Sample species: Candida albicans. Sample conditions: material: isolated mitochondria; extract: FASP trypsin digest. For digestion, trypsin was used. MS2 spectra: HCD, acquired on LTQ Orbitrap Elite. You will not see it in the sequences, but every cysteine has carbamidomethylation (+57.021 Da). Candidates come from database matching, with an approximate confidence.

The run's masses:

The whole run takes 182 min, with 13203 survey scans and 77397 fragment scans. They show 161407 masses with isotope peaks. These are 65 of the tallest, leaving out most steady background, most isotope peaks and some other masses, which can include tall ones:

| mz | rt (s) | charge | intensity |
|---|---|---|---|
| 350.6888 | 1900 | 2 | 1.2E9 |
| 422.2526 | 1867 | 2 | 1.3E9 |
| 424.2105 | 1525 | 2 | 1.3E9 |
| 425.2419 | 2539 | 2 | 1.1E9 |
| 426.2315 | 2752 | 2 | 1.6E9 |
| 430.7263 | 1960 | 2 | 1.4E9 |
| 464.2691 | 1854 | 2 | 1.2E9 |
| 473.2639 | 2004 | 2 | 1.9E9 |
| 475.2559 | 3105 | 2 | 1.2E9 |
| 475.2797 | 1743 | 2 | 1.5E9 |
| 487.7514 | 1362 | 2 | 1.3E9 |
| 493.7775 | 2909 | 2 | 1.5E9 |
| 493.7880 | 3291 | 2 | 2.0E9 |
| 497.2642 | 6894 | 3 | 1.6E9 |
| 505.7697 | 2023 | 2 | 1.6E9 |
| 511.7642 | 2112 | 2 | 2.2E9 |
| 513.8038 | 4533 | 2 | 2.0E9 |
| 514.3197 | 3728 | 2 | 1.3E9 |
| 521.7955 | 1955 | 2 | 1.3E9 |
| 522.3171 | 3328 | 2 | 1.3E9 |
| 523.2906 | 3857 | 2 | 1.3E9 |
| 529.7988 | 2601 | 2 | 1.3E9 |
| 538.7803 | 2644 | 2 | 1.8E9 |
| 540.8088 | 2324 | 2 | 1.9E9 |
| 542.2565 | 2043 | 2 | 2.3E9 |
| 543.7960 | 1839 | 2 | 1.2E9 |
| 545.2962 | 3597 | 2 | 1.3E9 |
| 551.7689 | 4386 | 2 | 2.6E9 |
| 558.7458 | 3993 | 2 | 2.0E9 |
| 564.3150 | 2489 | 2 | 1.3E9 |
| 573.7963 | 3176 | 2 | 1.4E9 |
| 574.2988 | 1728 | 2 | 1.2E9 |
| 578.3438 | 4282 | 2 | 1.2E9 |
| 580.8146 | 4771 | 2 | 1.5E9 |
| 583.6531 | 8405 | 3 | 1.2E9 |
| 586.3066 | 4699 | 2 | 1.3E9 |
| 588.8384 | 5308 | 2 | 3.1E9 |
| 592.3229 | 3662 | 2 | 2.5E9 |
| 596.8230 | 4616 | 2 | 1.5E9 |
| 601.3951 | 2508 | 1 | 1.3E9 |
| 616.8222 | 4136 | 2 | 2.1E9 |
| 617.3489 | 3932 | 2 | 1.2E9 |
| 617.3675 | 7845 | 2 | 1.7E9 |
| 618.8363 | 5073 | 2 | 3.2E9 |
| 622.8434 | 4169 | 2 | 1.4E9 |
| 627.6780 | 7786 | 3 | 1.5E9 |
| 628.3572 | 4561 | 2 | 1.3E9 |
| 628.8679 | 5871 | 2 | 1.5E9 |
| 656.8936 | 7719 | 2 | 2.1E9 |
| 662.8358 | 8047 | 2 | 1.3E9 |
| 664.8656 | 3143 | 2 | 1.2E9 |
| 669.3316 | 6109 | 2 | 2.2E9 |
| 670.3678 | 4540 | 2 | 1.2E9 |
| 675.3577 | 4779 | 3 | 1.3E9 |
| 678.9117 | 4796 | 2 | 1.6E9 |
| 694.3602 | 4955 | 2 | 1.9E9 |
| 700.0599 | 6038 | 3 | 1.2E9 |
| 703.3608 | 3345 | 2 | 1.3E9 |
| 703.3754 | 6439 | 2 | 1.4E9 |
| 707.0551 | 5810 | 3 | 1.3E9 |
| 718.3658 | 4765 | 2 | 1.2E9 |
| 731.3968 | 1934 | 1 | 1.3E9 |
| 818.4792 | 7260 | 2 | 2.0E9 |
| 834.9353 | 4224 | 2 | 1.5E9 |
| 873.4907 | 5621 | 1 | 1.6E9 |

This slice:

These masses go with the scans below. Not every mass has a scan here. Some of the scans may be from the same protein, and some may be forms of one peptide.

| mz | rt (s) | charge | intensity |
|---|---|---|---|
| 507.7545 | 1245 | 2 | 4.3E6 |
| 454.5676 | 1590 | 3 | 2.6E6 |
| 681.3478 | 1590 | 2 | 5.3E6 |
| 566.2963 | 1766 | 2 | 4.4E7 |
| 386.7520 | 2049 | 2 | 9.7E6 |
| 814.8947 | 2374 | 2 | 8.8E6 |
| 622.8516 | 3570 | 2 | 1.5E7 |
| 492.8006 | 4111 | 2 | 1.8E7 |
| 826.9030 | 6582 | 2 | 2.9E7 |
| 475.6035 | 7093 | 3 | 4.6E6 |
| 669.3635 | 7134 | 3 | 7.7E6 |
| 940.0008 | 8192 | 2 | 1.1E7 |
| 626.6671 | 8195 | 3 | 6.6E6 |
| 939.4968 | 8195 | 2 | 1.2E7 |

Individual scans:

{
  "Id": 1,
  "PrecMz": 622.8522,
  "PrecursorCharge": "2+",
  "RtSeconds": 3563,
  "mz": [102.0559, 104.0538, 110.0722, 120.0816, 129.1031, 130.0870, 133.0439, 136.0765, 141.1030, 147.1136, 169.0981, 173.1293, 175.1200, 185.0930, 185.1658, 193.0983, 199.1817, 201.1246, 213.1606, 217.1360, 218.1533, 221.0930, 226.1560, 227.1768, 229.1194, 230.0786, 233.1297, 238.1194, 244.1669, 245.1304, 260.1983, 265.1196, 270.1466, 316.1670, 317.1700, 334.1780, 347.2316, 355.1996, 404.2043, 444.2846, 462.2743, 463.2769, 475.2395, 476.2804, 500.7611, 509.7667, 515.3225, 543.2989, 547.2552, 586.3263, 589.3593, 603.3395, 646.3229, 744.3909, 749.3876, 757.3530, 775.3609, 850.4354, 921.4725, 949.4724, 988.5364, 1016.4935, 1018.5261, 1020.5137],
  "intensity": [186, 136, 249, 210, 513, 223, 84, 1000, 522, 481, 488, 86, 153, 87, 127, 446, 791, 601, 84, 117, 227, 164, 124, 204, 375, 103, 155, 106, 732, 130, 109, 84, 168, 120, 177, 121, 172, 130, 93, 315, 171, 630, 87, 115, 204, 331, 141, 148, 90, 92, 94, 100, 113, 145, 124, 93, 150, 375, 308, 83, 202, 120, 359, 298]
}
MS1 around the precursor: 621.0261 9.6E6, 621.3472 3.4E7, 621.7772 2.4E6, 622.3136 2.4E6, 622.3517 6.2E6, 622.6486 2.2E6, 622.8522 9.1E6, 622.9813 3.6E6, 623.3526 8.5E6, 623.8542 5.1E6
Best candidate: ILPATYNVEPK, probability 99%
Protein: DUF221-domain-containing protein (CAALFM_C109430WA, A0A1D8PEK8)
Fragment annotation: 102.06 = imm. E, 129.10 = y1-H2O, 130.09 = y1-NH3, 136.08 = imm. Y, 147.11 = y1, 199.18 = a2, 226.16 = y2-H2O, 227.18 = b2, 244.17 = y2, 270.15 = int PAT, 355.20 = y3-H2O, 500.76 = y9-H2O(2+), 509.77 = y9(2+), 547.26 = int PATYN, 586.33 = y5, 646.32 = int PATYNV, 749.39 = y6, 850.44 = y7, 921.47 = y8, 1018.53 = y9

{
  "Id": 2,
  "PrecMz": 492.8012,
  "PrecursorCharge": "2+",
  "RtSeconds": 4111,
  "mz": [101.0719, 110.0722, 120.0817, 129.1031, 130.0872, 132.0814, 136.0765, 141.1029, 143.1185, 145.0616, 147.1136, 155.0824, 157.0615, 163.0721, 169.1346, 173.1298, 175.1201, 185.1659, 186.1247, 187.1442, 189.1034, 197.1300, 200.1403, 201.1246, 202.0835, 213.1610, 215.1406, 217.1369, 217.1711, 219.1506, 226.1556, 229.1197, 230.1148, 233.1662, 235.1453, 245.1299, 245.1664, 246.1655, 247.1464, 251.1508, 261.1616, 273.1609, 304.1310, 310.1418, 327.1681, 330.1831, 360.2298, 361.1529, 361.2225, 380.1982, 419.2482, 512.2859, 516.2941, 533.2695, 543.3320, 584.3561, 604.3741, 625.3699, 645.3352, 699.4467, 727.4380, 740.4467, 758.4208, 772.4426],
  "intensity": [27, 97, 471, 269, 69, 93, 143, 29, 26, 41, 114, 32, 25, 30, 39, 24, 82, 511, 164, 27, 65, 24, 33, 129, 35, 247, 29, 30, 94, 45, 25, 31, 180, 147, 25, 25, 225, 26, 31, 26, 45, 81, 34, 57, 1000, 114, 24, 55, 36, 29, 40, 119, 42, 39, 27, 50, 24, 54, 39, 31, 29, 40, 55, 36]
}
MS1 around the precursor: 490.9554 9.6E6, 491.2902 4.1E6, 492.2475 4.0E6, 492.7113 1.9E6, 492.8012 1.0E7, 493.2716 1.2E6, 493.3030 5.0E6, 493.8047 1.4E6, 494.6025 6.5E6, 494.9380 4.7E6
Best candidate: IVFLGKPPN, probability 98%
Protein: DUF221-domain-containing protein (CAALFM_C109430WA, A0A1D8PEK8)
Fragment annotation: 120.08 = imm. F, 185.17 = a2, 186.12 = int GK, 213.16 = b2, 219.15 = int VF-CO, 226.16 = int KP, 230.11 = y2, 233.17 = int FL-CO, 247.15 = int VF, 261.16 = int FL, 310.14 = y3-NH3, 327.17 = y3, 360.23 = b3, 512.29 = y5, 625.37 = y6, 772.44 = y7

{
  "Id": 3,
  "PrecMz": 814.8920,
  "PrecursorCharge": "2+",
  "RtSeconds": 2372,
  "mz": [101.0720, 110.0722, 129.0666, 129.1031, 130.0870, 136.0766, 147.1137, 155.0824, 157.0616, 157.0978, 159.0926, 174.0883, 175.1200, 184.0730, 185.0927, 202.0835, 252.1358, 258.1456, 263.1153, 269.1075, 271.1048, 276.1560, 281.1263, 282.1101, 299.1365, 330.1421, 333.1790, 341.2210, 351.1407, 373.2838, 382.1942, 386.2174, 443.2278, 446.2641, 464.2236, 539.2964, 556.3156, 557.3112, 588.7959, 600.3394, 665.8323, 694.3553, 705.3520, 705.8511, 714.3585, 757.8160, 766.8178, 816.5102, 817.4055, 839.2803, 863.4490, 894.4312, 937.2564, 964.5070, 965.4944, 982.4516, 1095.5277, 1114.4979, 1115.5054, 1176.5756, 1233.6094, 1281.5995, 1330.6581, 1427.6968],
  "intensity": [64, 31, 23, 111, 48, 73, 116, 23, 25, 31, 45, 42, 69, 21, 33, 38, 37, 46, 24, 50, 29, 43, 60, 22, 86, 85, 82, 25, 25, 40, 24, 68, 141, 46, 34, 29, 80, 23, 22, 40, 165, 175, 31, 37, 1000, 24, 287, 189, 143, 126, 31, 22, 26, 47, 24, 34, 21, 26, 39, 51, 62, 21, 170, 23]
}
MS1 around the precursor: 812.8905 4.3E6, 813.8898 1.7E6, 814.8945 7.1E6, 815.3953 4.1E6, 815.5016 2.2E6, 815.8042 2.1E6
Best candidate: NSPPGPDTSTTQLGEK, probability 90%
Protein: Eukaryotic translation initiation factor 3 subunit G (TIF35, Q59ZV5)
Fragment annotation: 101.07 = imm. Q, 129.10 = y1-H2O, 130.09 = y1-NH3, 147.11 = y1, 155.08 = int PG, 157.10 = int SP-CO, 174.09 = a2, 184.07 = b2-H2O, 185.09 = int SP, 202.08 = b2, 252.14 = int PPG, 258.15 = y2-H2O, 276.16 = y2, 281.13 = b3-H2O, 282.11 = b3-NH3, 299.14 = b3, 333.18 = y3, 446.26 = y4, 556.32 = y5-H2O, 588.80 = y11(2+), 665.83 = y13(2+), 705.35 = y14-H2O(2+), 705.85 = y14-NH3(2+), 714.36 = y14(2+), 863.45 = y8, 964.51 = y9, 1176.58 = y11, 1233.61 = y12, 1330.66 = y13

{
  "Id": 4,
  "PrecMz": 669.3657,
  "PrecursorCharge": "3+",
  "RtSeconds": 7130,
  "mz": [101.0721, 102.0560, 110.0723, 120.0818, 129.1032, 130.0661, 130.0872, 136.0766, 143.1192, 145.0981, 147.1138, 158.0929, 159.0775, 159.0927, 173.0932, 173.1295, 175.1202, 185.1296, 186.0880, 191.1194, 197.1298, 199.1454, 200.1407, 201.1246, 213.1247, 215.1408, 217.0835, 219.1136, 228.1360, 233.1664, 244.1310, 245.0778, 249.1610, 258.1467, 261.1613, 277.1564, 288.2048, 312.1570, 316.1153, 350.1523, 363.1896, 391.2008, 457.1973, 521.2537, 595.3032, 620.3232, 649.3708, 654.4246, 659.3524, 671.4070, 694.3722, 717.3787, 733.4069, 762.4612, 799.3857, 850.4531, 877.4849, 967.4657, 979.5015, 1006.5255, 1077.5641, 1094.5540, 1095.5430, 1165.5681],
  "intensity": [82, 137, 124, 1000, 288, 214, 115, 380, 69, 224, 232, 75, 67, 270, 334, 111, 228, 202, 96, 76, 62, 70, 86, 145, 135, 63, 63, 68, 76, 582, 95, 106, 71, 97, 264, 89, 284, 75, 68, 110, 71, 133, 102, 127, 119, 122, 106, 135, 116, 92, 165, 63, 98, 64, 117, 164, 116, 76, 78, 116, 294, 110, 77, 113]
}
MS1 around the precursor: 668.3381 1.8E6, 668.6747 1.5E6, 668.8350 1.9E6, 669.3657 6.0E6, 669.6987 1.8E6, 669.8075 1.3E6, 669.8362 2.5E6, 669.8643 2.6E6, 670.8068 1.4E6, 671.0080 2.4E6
Best candidate: KGIILEPVDEISSYVSEK, probability 90%
Protein: DUF221-domain-containing protein (CAALFM_C109430WA, A0A1D8PEK8)
Fragment annotation: 102.06 = imm. E, 129.10 = y1-H2O, 130.07 = y2-NH3(2+), 130.09 = y1-NH3, 136.08 = imm. Y, 147.11 = y1, 173.09 = y3-H2O(2+), 258.15 = y2-H2O, 312.16 = int PVD, 363.19 = y3, 521.25 = y9(2+), 654.42 = b6, 799.39 = y7
Further peaks fit a co-eluting peptide: TAADEGVVSFWR (2+, m/z 669.33): 175.12 = y1, 244.13 = b3, 595.30 = y4, 694.37 = y5, 979.50 = y8, 1165.57 = y10

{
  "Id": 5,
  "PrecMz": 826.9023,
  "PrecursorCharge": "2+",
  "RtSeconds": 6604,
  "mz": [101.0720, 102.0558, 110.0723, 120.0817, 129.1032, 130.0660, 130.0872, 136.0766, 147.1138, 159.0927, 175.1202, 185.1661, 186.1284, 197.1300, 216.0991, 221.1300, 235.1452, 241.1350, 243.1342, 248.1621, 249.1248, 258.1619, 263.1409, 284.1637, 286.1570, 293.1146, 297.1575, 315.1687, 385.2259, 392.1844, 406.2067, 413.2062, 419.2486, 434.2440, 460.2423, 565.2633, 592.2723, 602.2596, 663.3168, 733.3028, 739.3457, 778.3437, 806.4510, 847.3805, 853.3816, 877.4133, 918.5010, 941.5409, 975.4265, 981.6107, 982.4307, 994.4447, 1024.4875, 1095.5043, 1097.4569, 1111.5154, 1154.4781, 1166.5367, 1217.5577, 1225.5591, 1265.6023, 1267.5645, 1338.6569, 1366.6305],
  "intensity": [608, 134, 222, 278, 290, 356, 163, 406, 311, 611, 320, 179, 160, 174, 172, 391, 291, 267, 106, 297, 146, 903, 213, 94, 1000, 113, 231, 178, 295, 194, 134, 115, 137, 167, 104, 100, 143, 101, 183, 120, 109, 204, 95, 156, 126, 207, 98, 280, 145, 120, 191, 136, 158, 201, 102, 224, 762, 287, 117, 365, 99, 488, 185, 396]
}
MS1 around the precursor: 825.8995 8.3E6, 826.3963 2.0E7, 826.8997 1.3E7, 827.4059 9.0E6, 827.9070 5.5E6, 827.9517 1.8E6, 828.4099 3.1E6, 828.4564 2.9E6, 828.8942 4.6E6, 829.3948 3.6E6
Best candidate: VSQLNSFVDEDMLR, probability 99%
Protein: Eukaryotic translation initiation factor 3 subunit G (TIF35, Q59ZV5)
Fragment annotation: 101.07 = imm. Q, 102.06 = imm. E, 120.08 = imm. F, 175.12 = y1, 297.16 = b3-H2O, 315.17 = b3, 419.25 = y3, 663.32 = y5, 778.34 = y6, 877.41 = y7, 1024.49 = y8, 1111.52 = y9, 1225.56 = y10

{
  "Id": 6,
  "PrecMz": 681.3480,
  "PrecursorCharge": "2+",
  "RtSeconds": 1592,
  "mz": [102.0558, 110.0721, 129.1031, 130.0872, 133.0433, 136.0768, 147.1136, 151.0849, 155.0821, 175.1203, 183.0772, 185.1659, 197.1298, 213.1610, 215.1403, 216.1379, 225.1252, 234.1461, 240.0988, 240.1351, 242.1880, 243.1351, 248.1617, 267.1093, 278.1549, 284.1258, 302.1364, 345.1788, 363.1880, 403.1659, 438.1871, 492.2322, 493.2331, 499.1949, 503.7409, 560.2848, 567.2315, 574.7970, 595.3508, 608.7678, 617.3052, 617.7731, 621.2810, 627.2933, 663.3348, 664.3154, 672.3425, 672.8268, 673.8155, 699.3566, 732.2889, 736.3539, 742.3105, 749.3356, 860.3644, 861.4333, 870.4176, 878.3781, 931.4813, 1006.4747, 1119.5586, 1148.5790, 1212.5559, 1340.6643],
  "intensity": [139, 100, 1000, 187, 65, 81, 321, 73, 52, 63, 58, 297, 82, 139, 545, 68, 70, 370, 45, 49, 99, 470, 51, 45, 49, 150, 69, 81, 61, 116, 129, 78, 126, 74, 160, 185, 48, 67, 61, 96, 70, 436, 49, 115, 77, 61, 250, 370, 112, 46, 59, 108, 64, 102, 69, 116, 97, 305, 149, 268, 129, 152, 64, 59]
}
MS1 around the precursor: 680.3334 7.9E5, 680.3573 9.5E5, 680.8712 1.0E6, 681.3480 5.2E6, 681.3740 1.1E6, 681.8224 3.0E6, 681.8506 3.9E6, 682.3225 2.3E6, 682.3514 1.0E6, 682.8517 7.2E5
Best candidate: ELLKEQEEESK, probability 99%
Protein: DUF221-domain-containing protein (CAALFM_C109430WA, A0A1D8PEK8)
Fragment annotation: 102.06 = a1, 129.10 = y1-H2O, 130.09 = y1-NH3, 147.11 = y1, 215.14 = a2, 216.14 = y2-H2O, 225.13 = b2-H2O, 234.15 = y2, 242.19 = int LK, 243.14 = b2, 302.14 = y5-H2O(2+), 345.18 = y3-H2O, 363.19 = y3, 492.23 = y4, 503.74 = y8(2+), 560.28 = y9(2+), 595.35 = b5-H2O, 621.28 = y5, 672.34 = precursor-H2O(2+), 749.34 = y6, 860.36 = y7-H2O, 878.38 = y7, 1006.47 = y8, 1119.56 = y9

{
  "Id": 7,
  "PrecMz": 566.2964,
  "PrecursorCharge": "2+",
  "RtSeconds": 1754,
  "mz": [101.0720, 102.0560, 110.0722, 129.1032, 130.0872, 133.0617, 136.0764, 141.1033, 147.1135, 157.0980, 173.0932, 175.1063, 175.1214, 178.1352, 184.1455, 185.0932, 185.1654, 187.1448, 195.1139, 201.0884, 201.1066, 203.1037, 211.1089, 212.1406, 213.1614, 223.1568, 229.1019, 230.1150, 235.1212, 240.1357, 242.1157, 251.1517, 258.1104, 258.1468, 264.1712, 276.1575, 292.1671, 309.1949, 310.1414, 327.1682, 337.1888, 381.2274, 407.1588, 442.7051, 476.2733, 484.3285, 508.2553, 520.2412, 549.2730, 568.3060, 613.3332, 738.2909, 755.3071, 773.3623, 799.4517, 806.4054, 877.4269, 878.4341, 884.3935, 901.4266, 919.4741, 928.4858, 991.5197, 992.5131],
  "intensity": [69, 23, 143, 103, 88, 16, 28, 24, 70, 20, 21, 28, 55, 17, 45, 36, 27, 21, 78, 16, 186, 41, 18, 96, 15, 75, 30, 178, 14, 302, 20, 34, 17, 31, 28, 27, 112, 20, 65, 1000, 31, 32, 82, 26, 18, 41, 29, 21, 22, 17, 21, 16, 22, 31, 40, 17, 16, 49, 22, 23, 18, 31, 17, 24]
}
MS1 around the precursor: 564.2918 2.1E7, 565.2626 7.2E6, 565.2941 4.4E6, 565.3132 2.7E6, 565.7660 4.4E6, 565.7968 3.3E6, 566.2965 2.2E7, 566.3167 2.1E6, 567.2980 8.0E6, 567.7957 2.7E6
Best candidate: TTESNNPIVR selected as M+1, probability 65%
Protein: DUF221-domain-containing protein (CAALFM_C109430WA, A0A1D8PEK8), if the peptide is right
Fragment annotation: 102.06 = imm. E, 175.11 = a2, 175.12 = y1, 185.09 = b2-H2O, 203.10 = b2, 484.33 = y4, 799.45 = y7, 928.49 = y8

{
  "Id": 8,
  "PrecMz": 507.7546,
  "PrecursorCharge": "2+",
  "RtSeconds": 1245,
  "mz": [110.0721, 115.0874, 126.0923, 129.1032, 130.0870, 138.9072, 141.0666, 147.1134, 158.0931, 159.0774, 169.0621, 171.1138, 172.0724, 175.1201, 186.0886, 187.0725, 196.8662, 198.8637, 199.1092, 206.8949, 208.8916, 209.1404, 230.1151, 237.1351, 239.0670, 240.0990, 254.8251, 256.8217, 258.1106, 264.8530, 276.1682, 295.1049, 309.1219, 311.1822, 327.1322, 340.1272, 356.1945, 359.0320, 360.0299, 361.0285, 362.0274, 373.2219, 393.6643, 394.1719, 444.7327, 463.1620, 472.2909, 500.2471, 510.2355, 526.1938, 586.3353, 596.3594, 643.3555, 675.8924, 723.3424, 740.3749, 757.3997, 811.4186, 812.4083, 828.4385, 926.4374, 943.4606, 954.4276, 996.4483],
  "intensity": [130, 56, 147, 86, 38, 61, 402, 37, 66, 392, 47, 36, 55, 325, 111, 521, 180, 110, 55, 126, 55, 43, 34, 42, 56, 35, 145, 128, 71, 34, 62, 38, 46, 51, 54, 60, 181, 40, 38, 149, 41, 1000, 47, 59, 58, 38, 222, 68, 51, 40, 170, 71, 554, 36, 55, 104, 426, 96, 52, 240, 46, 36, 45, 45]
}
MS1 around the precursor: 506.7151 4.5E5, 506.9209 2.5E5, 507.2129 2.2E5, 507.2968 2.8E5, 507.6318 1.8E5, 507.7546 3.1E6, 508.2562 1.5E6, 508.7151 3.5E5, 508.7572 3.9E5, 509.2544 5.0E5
Best candidate: ADANGNVPTR, probability 99%
Protein: Eukaryotic translation initiation factor 3 subunit G (TIF35, Q59ZV5)
Fragment annotation: 158.09 = y1-NH3, 159.08 = a2, 169.06 = b2-H2O, 171.11 = int PT-CO, 172.07 = int NG, 175.12 = y1, 186.09 = int AN, 187.07 = b2, 199.11 = int PT, 230.12 = a3, 240.10 = b3-H2O, 258.11 = b3, 276.17 = y2, 356.19 = y3-NH3, 373.22 = y3, 472.29 = y4, 526.19 = b6-NH3, 586.34 = y5, 643.36 = y6, 740.37 = y7-NH3, 757.40 = y7, 811.42 = y8-NH3, 828.44 = y8, 926.44 = y9-NH3, 943.46 = y9

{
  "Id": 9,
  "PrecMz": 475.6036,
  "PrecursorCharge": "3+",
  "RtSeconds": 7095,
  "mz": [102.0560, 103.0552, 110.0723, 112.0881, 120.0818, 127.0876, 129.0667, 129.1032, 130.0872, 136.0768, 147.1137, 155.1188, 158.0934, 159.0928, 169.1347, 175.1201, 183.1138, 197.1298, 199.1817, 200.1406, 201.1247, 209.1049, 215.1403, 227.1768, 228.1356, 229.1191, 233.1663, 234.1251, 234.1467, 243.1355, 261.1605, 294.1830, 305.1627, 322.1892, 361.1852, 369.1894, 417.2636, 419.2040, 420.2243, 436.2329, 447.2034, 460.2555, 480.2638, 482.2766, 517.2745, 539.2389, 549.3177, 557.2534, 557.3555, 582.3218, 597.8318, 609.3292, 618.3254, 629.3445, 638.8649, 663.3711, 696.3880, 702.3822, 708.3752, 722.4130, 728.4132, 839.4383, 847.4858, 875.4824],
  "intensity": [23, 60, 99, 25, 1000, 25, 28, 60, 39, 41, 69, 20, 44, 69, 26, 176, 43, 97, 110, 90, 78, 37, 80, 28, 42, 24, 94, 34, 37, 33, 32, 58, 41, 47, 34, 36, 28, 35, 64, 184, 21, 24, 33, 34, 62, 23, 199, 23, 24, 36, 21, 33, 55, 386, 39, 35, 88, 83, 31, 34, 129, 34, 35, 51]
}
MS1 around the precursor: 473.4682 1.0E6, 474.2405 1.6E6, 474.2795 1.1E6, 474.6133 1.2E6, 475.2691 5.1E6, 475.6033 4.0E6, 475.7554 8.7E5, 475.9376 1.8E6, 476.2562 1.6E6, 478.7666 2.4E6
Best candidate: FIRPDVFLNFR selected as M+1, probability 99%
Protein: DUF221-domain-containing protein (CAALFM_C109430WA, A0A1D8PEK8)
Fragment annotation: 112.09 = imm. R-NH3, 120.08 = imm. F, 158.09 = y1-NH3, 175.12 = y1, 200.14 = int LN-CO, 228.14 = int LN, 233.17 = a2, 261.16 = b2, 305.16 = y2-NH3, 322.19 = y2, 369.19 = int RPD, 417.26 = b3, 419.20 = y3-NH3, 436.23 = y3, 482.28 = int IRPD, 549.32 = y4, 582.32 = y9(2+), 629.34 = b5, 638.86 = y10(2+), 696.39 = y5, 728.41 = b6, 847.49 = a7, 875.48 = b7

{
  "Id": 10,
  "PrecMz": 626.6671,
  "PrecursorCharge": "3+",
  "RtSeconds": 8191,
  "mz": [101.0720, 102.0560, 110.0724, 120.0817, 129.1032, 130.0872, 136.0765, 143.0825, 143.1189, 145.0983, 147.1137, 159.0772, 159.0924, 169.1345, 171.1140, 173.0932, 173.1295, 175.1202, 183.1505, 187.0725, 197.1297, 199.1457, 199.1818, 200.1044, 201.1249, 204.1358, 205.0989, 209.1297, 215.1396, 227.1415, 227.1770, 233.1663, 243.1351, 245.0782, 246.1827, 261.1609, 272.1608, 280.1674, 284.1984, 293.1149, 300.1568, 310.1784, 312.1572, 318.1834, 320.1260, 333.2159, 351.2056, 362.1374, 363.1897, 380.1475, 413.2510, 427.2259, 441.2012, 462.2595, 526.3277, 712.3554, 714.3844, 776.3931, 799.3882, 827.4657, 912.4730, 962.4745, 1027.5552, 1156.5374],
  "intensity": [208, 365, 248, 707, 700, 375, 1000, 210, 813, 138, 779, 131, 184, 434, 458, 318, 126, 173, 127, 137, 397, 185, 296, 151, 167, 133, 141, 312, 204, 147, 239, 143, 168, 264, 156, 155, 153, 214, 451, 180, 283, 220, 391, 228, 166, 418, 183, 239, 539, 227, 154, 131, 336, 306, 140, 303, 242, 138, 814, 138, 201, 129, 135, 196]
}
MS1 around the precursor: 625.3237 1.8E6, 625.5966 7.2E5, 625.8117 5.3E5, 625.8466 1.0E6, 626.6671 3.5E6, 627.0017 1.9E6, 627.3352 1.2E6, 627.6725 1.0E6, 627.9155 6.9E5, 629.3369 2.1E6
Relative to scan 4, the neutral mass is about 128.10 Da lighter. Shared peaks include that scan's y1, y3 and y7. Shifted by that mass: that scan's b6 to 526.33 (b5 here).
Best candidate: GIILEPVDEISSYVSEK, probability 99%
Protein: DUF221-domain-containing protein (CAALFM_C109430WA, A0A1D8PEK8)
Fragment annotation: 102.06 = imm. E, 129.10 = y1-H2O, 130.09 = y1-NH3, 136.08 = imm. Y, 143.12 = a2, 147.11 = y1, 171.11 = b2, 173.09 = y3-H2O(2+), 284.20 = b3, 312.16 = int PVD, 363.19 = y3, 441.20 = int EPVD, 462.26 = y4, 526.33 = b5, 712.36 = y6, 799.39 = y7, 912.47 = y8, 1156.54 = y10

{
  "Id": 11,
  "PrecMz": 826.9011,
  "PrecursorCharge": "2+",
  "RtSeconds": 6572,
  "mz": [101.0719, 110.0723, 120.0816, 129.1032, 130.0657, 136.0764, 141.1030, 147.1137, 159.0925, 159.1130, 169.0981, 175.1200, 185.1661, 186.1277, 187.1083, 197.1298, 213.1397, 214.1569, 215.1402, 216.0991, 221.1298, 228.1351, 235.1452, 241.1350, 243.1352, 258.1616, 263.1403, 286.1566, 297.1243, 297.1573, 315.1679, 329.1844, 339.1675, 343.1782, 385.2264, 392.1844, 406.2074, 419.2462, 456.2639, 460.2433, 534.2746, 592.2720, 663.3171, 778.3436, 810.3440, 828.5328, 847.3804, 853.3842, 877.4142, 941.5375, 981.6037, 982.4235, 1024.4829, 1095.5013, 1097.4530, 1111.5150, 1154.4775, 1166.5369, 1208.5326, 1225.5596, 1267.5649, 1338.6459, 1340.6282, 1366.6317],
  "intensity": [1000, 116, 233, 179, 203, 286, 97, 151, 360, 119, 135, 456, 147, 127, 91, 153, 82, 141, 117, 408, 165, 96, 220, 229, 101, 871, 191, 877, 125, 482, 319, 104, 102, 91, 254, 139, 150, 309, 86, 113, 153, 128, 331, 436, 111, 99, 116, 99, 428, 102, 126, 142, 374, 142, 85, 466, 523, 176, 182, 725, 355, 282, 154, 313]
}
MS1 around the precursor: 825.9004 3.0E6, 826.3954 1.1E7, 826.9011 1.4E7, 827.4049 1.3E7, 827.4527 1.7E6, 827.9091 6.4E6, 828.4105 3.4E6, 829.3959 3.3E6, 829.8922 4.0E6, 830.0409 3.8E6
Same precursor as scan 5. The peaks in common include that scan's y1, y3, y5, y6, y7, y8, y9 and y10.
Best candidate: VSQLNSFVDEDMLR, probability 90%
Protein: Eukaryotic translation initiation factor 3 subunit G (TIF35, Q59ZV5)
Fragment annotation: 101.07 = imm. Q, 120.08 = imm. F, 159.11 = a2, 169.10 = b2-H2O, 175.12 = y1, 187.11 = b2, 297.16 = b3-H2O, 315.17 = b3, 329.18 = int SQL, 419.25 = y3, 534.27 = y4, 663.32 = y5, 778.34 = y6, 877.41 = y7, 1024.48 = y8, 1111.52 = y9, 1208.53 = y10-NH3, 1225.56 = y10, 1338.65 = y11

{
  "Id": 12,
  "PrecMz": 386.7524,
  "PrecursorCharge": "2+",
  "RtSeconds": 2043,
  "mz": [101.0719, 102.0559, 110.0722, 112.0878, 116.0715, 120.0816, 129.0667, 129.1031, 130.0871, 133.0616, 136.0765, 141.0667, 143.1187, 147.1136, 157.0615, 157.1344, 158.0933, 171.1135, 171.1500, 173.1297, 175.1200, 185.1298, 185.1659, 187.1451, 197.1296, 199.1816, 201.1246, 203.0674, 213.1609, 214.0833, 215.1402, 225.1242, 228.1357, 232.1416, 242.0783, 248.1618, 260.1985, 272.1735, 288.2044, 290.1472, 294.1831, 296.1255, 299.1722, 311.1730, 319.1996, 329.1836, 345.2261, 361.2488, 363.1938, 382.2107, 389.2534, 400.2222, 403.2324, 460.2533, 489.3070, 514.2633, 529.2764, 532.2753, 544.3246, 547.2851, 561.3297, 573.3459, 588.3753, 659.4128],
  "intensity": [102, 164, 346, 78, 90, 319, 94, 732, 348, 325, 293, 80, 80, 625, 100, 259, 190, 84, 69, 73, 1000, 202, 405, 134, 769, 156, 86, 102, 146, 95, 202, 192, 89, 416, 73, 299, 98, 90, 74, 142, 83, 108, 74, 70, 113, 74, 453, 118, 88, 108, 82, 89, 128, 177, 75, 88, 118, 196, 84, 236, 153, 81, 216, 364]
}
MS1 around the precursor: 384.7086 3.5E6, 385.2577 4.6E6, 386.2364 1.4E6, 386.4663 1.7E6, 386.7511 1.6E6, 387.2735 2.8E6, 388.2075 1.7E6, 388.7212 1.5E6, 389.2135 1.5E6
Best candidate: IAVQTIK, probability 95%
Protein: Eukaryotic translation initiation factor 3 subunit G (TIF35, Q59ZV5)
Fragment annotation: 101.07 = imm. Q, 129.10 = y1-H2O, 130.09 = y1-NH3, 147.11 = y1, 157.13 = a2, 185.13 = b2, 260.20 = y2, 361.25 = y3, 489.31 = y4, 588.38 = y5, 659.41 = y6

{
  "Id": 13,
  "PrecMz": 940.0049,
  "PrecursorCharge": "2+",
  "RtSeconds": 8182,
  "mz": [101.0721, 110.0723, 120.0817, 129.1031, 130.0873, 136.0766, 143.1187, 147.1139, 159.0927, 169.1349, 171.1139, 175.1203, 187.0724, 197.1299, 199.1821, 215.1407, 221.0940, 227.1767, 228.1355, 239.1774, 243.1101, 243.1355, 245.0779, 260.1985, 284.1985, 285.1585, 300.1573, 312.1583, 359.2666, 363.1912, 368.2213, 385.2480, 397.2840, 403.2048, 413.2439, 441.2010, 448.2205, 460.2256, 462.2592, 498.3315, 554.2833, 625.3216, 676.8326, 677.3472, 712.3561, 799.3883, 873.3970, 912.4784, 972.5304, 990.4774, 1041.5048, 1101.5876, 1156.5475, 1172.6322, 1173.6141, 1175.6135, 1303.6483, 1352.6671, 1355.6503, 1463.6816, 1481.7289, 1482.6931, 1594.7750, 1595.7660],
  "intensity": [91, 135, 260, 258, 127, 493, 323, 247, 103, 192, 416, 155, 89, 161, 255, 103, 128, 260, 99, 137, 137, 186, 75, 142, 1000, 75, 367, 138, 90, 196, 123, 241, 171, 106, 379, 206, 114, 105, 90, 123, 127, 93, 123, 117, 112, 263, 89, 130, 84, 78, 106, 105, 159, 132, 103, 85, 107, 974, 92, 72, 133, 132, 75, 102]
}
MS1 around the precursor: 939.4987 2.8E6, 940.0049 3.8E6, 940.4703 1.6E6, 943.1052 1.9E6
Best candidate: GIILEPVDEISSYVSEK selected as M+1, probability 90%
Protein: DUF221-domain-containing protein (CAALFM_C109430WA, A0A1D8PEK8)
Fragment annotation: 129.10 = y1-H2O, 130.09 = y1-NH3, 136.08 = imm. Y, 143.12 = a2, 147.11 = y1, 169.13 = int PV-CO, 171.11 = b2, 197.13 = int PV, 199.18 = int II-CO, 215.14 = int LE-CO, 227.18 = int II, 243.14 = int LE, 245.08 = int DE, 284.20 = b3, 312.16 = int PVD, 363.19 = y3, 397.28 = b4, 441.20 = int EPVD, 462.26 = y4, 554.28 = int PVDEI, 625.32 = y5, 676.83 = y12(2+), 712.36 = y6, 799.39 = y7, 912.48 = y8, 1156.55 = y10, 1352.67 = y12

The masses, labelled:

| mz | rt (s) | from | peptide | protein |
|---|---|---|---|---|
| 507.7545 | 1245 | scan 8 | ADANGNVPTR | TIF35 |
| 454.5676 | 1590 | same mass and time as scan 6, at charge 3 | ELLKEQEEESK | DUF221-domain-containing protein (A0A1D8PEK8) |
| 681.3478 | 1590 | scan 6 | ELLKEQEEESK | DUF221-domain-containing protein (A0A1D8PEK8) |
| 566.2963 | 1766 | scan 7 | TTESNNPIVR selected as M+1 (uncertain) | DUF221-domain-containing protein (A0A1D8PEK8), if the peptide is right |
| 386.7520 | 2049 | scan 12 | IAVQTIK | TIF35 |
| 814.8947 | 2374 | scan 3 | NSPPGPDTSTTQLGEK | TIF35 |
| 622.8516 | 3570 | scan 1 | ILPATYNVEPK | DUF221-domain-containing protein (A0A1D8PEK8) |
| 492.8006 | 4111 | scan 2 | IVFLGKPPN | DUF221-domain-containing protein (A0A1D8PEK8) |
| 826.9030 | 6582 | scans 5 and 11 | VSQLNSFVDEDMLR | TIF35 |
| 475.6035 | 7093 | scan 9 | FIRPDVFLNFR selected as M+1 | DUF221-domain-containing protein (A0A1D8PEK8) |
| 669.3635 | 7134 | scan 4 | KGIILEPVDEISSYVSEK | DUF221-domain-containing protein (A0A1D8PEK8) |
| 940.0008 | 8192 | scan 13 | GIILEPVDEISSYVSEK selected as M+1 | DUF221-domain-containing protein (A0A1D8PEK8) |
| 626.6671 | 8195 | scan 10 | GIILEPVDEISSYVSEK | DUF221-domain-containing protein (A0A1D8PEK8) |
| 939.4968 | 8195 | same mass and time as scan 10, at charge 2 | GIILEPVDEISSYVSEK | DUF221-domain-containing protein (A0A1D8PEK8) |

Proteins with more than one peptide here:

- Scans 1, 2, 4, 6, 9, 10 and 13: 6 peptides of DUF221-domain-containing protein (CAALFM_C109430WA, A0A1D8PEK8). These scans cover residues 255-272, 722-732, 777-787, 792-802 and 858-866 of its 866 residues. Scan 7 may belong here too.
- Scans 3, 5, 8, 11 and 12: 4 peptides of Eukaryotic translation initiation factor 3 subunit G (TIF35, Q59ZV5). These scans cover residues 77-92, 120-126, 181-190 and 201-214 of its 279 residues.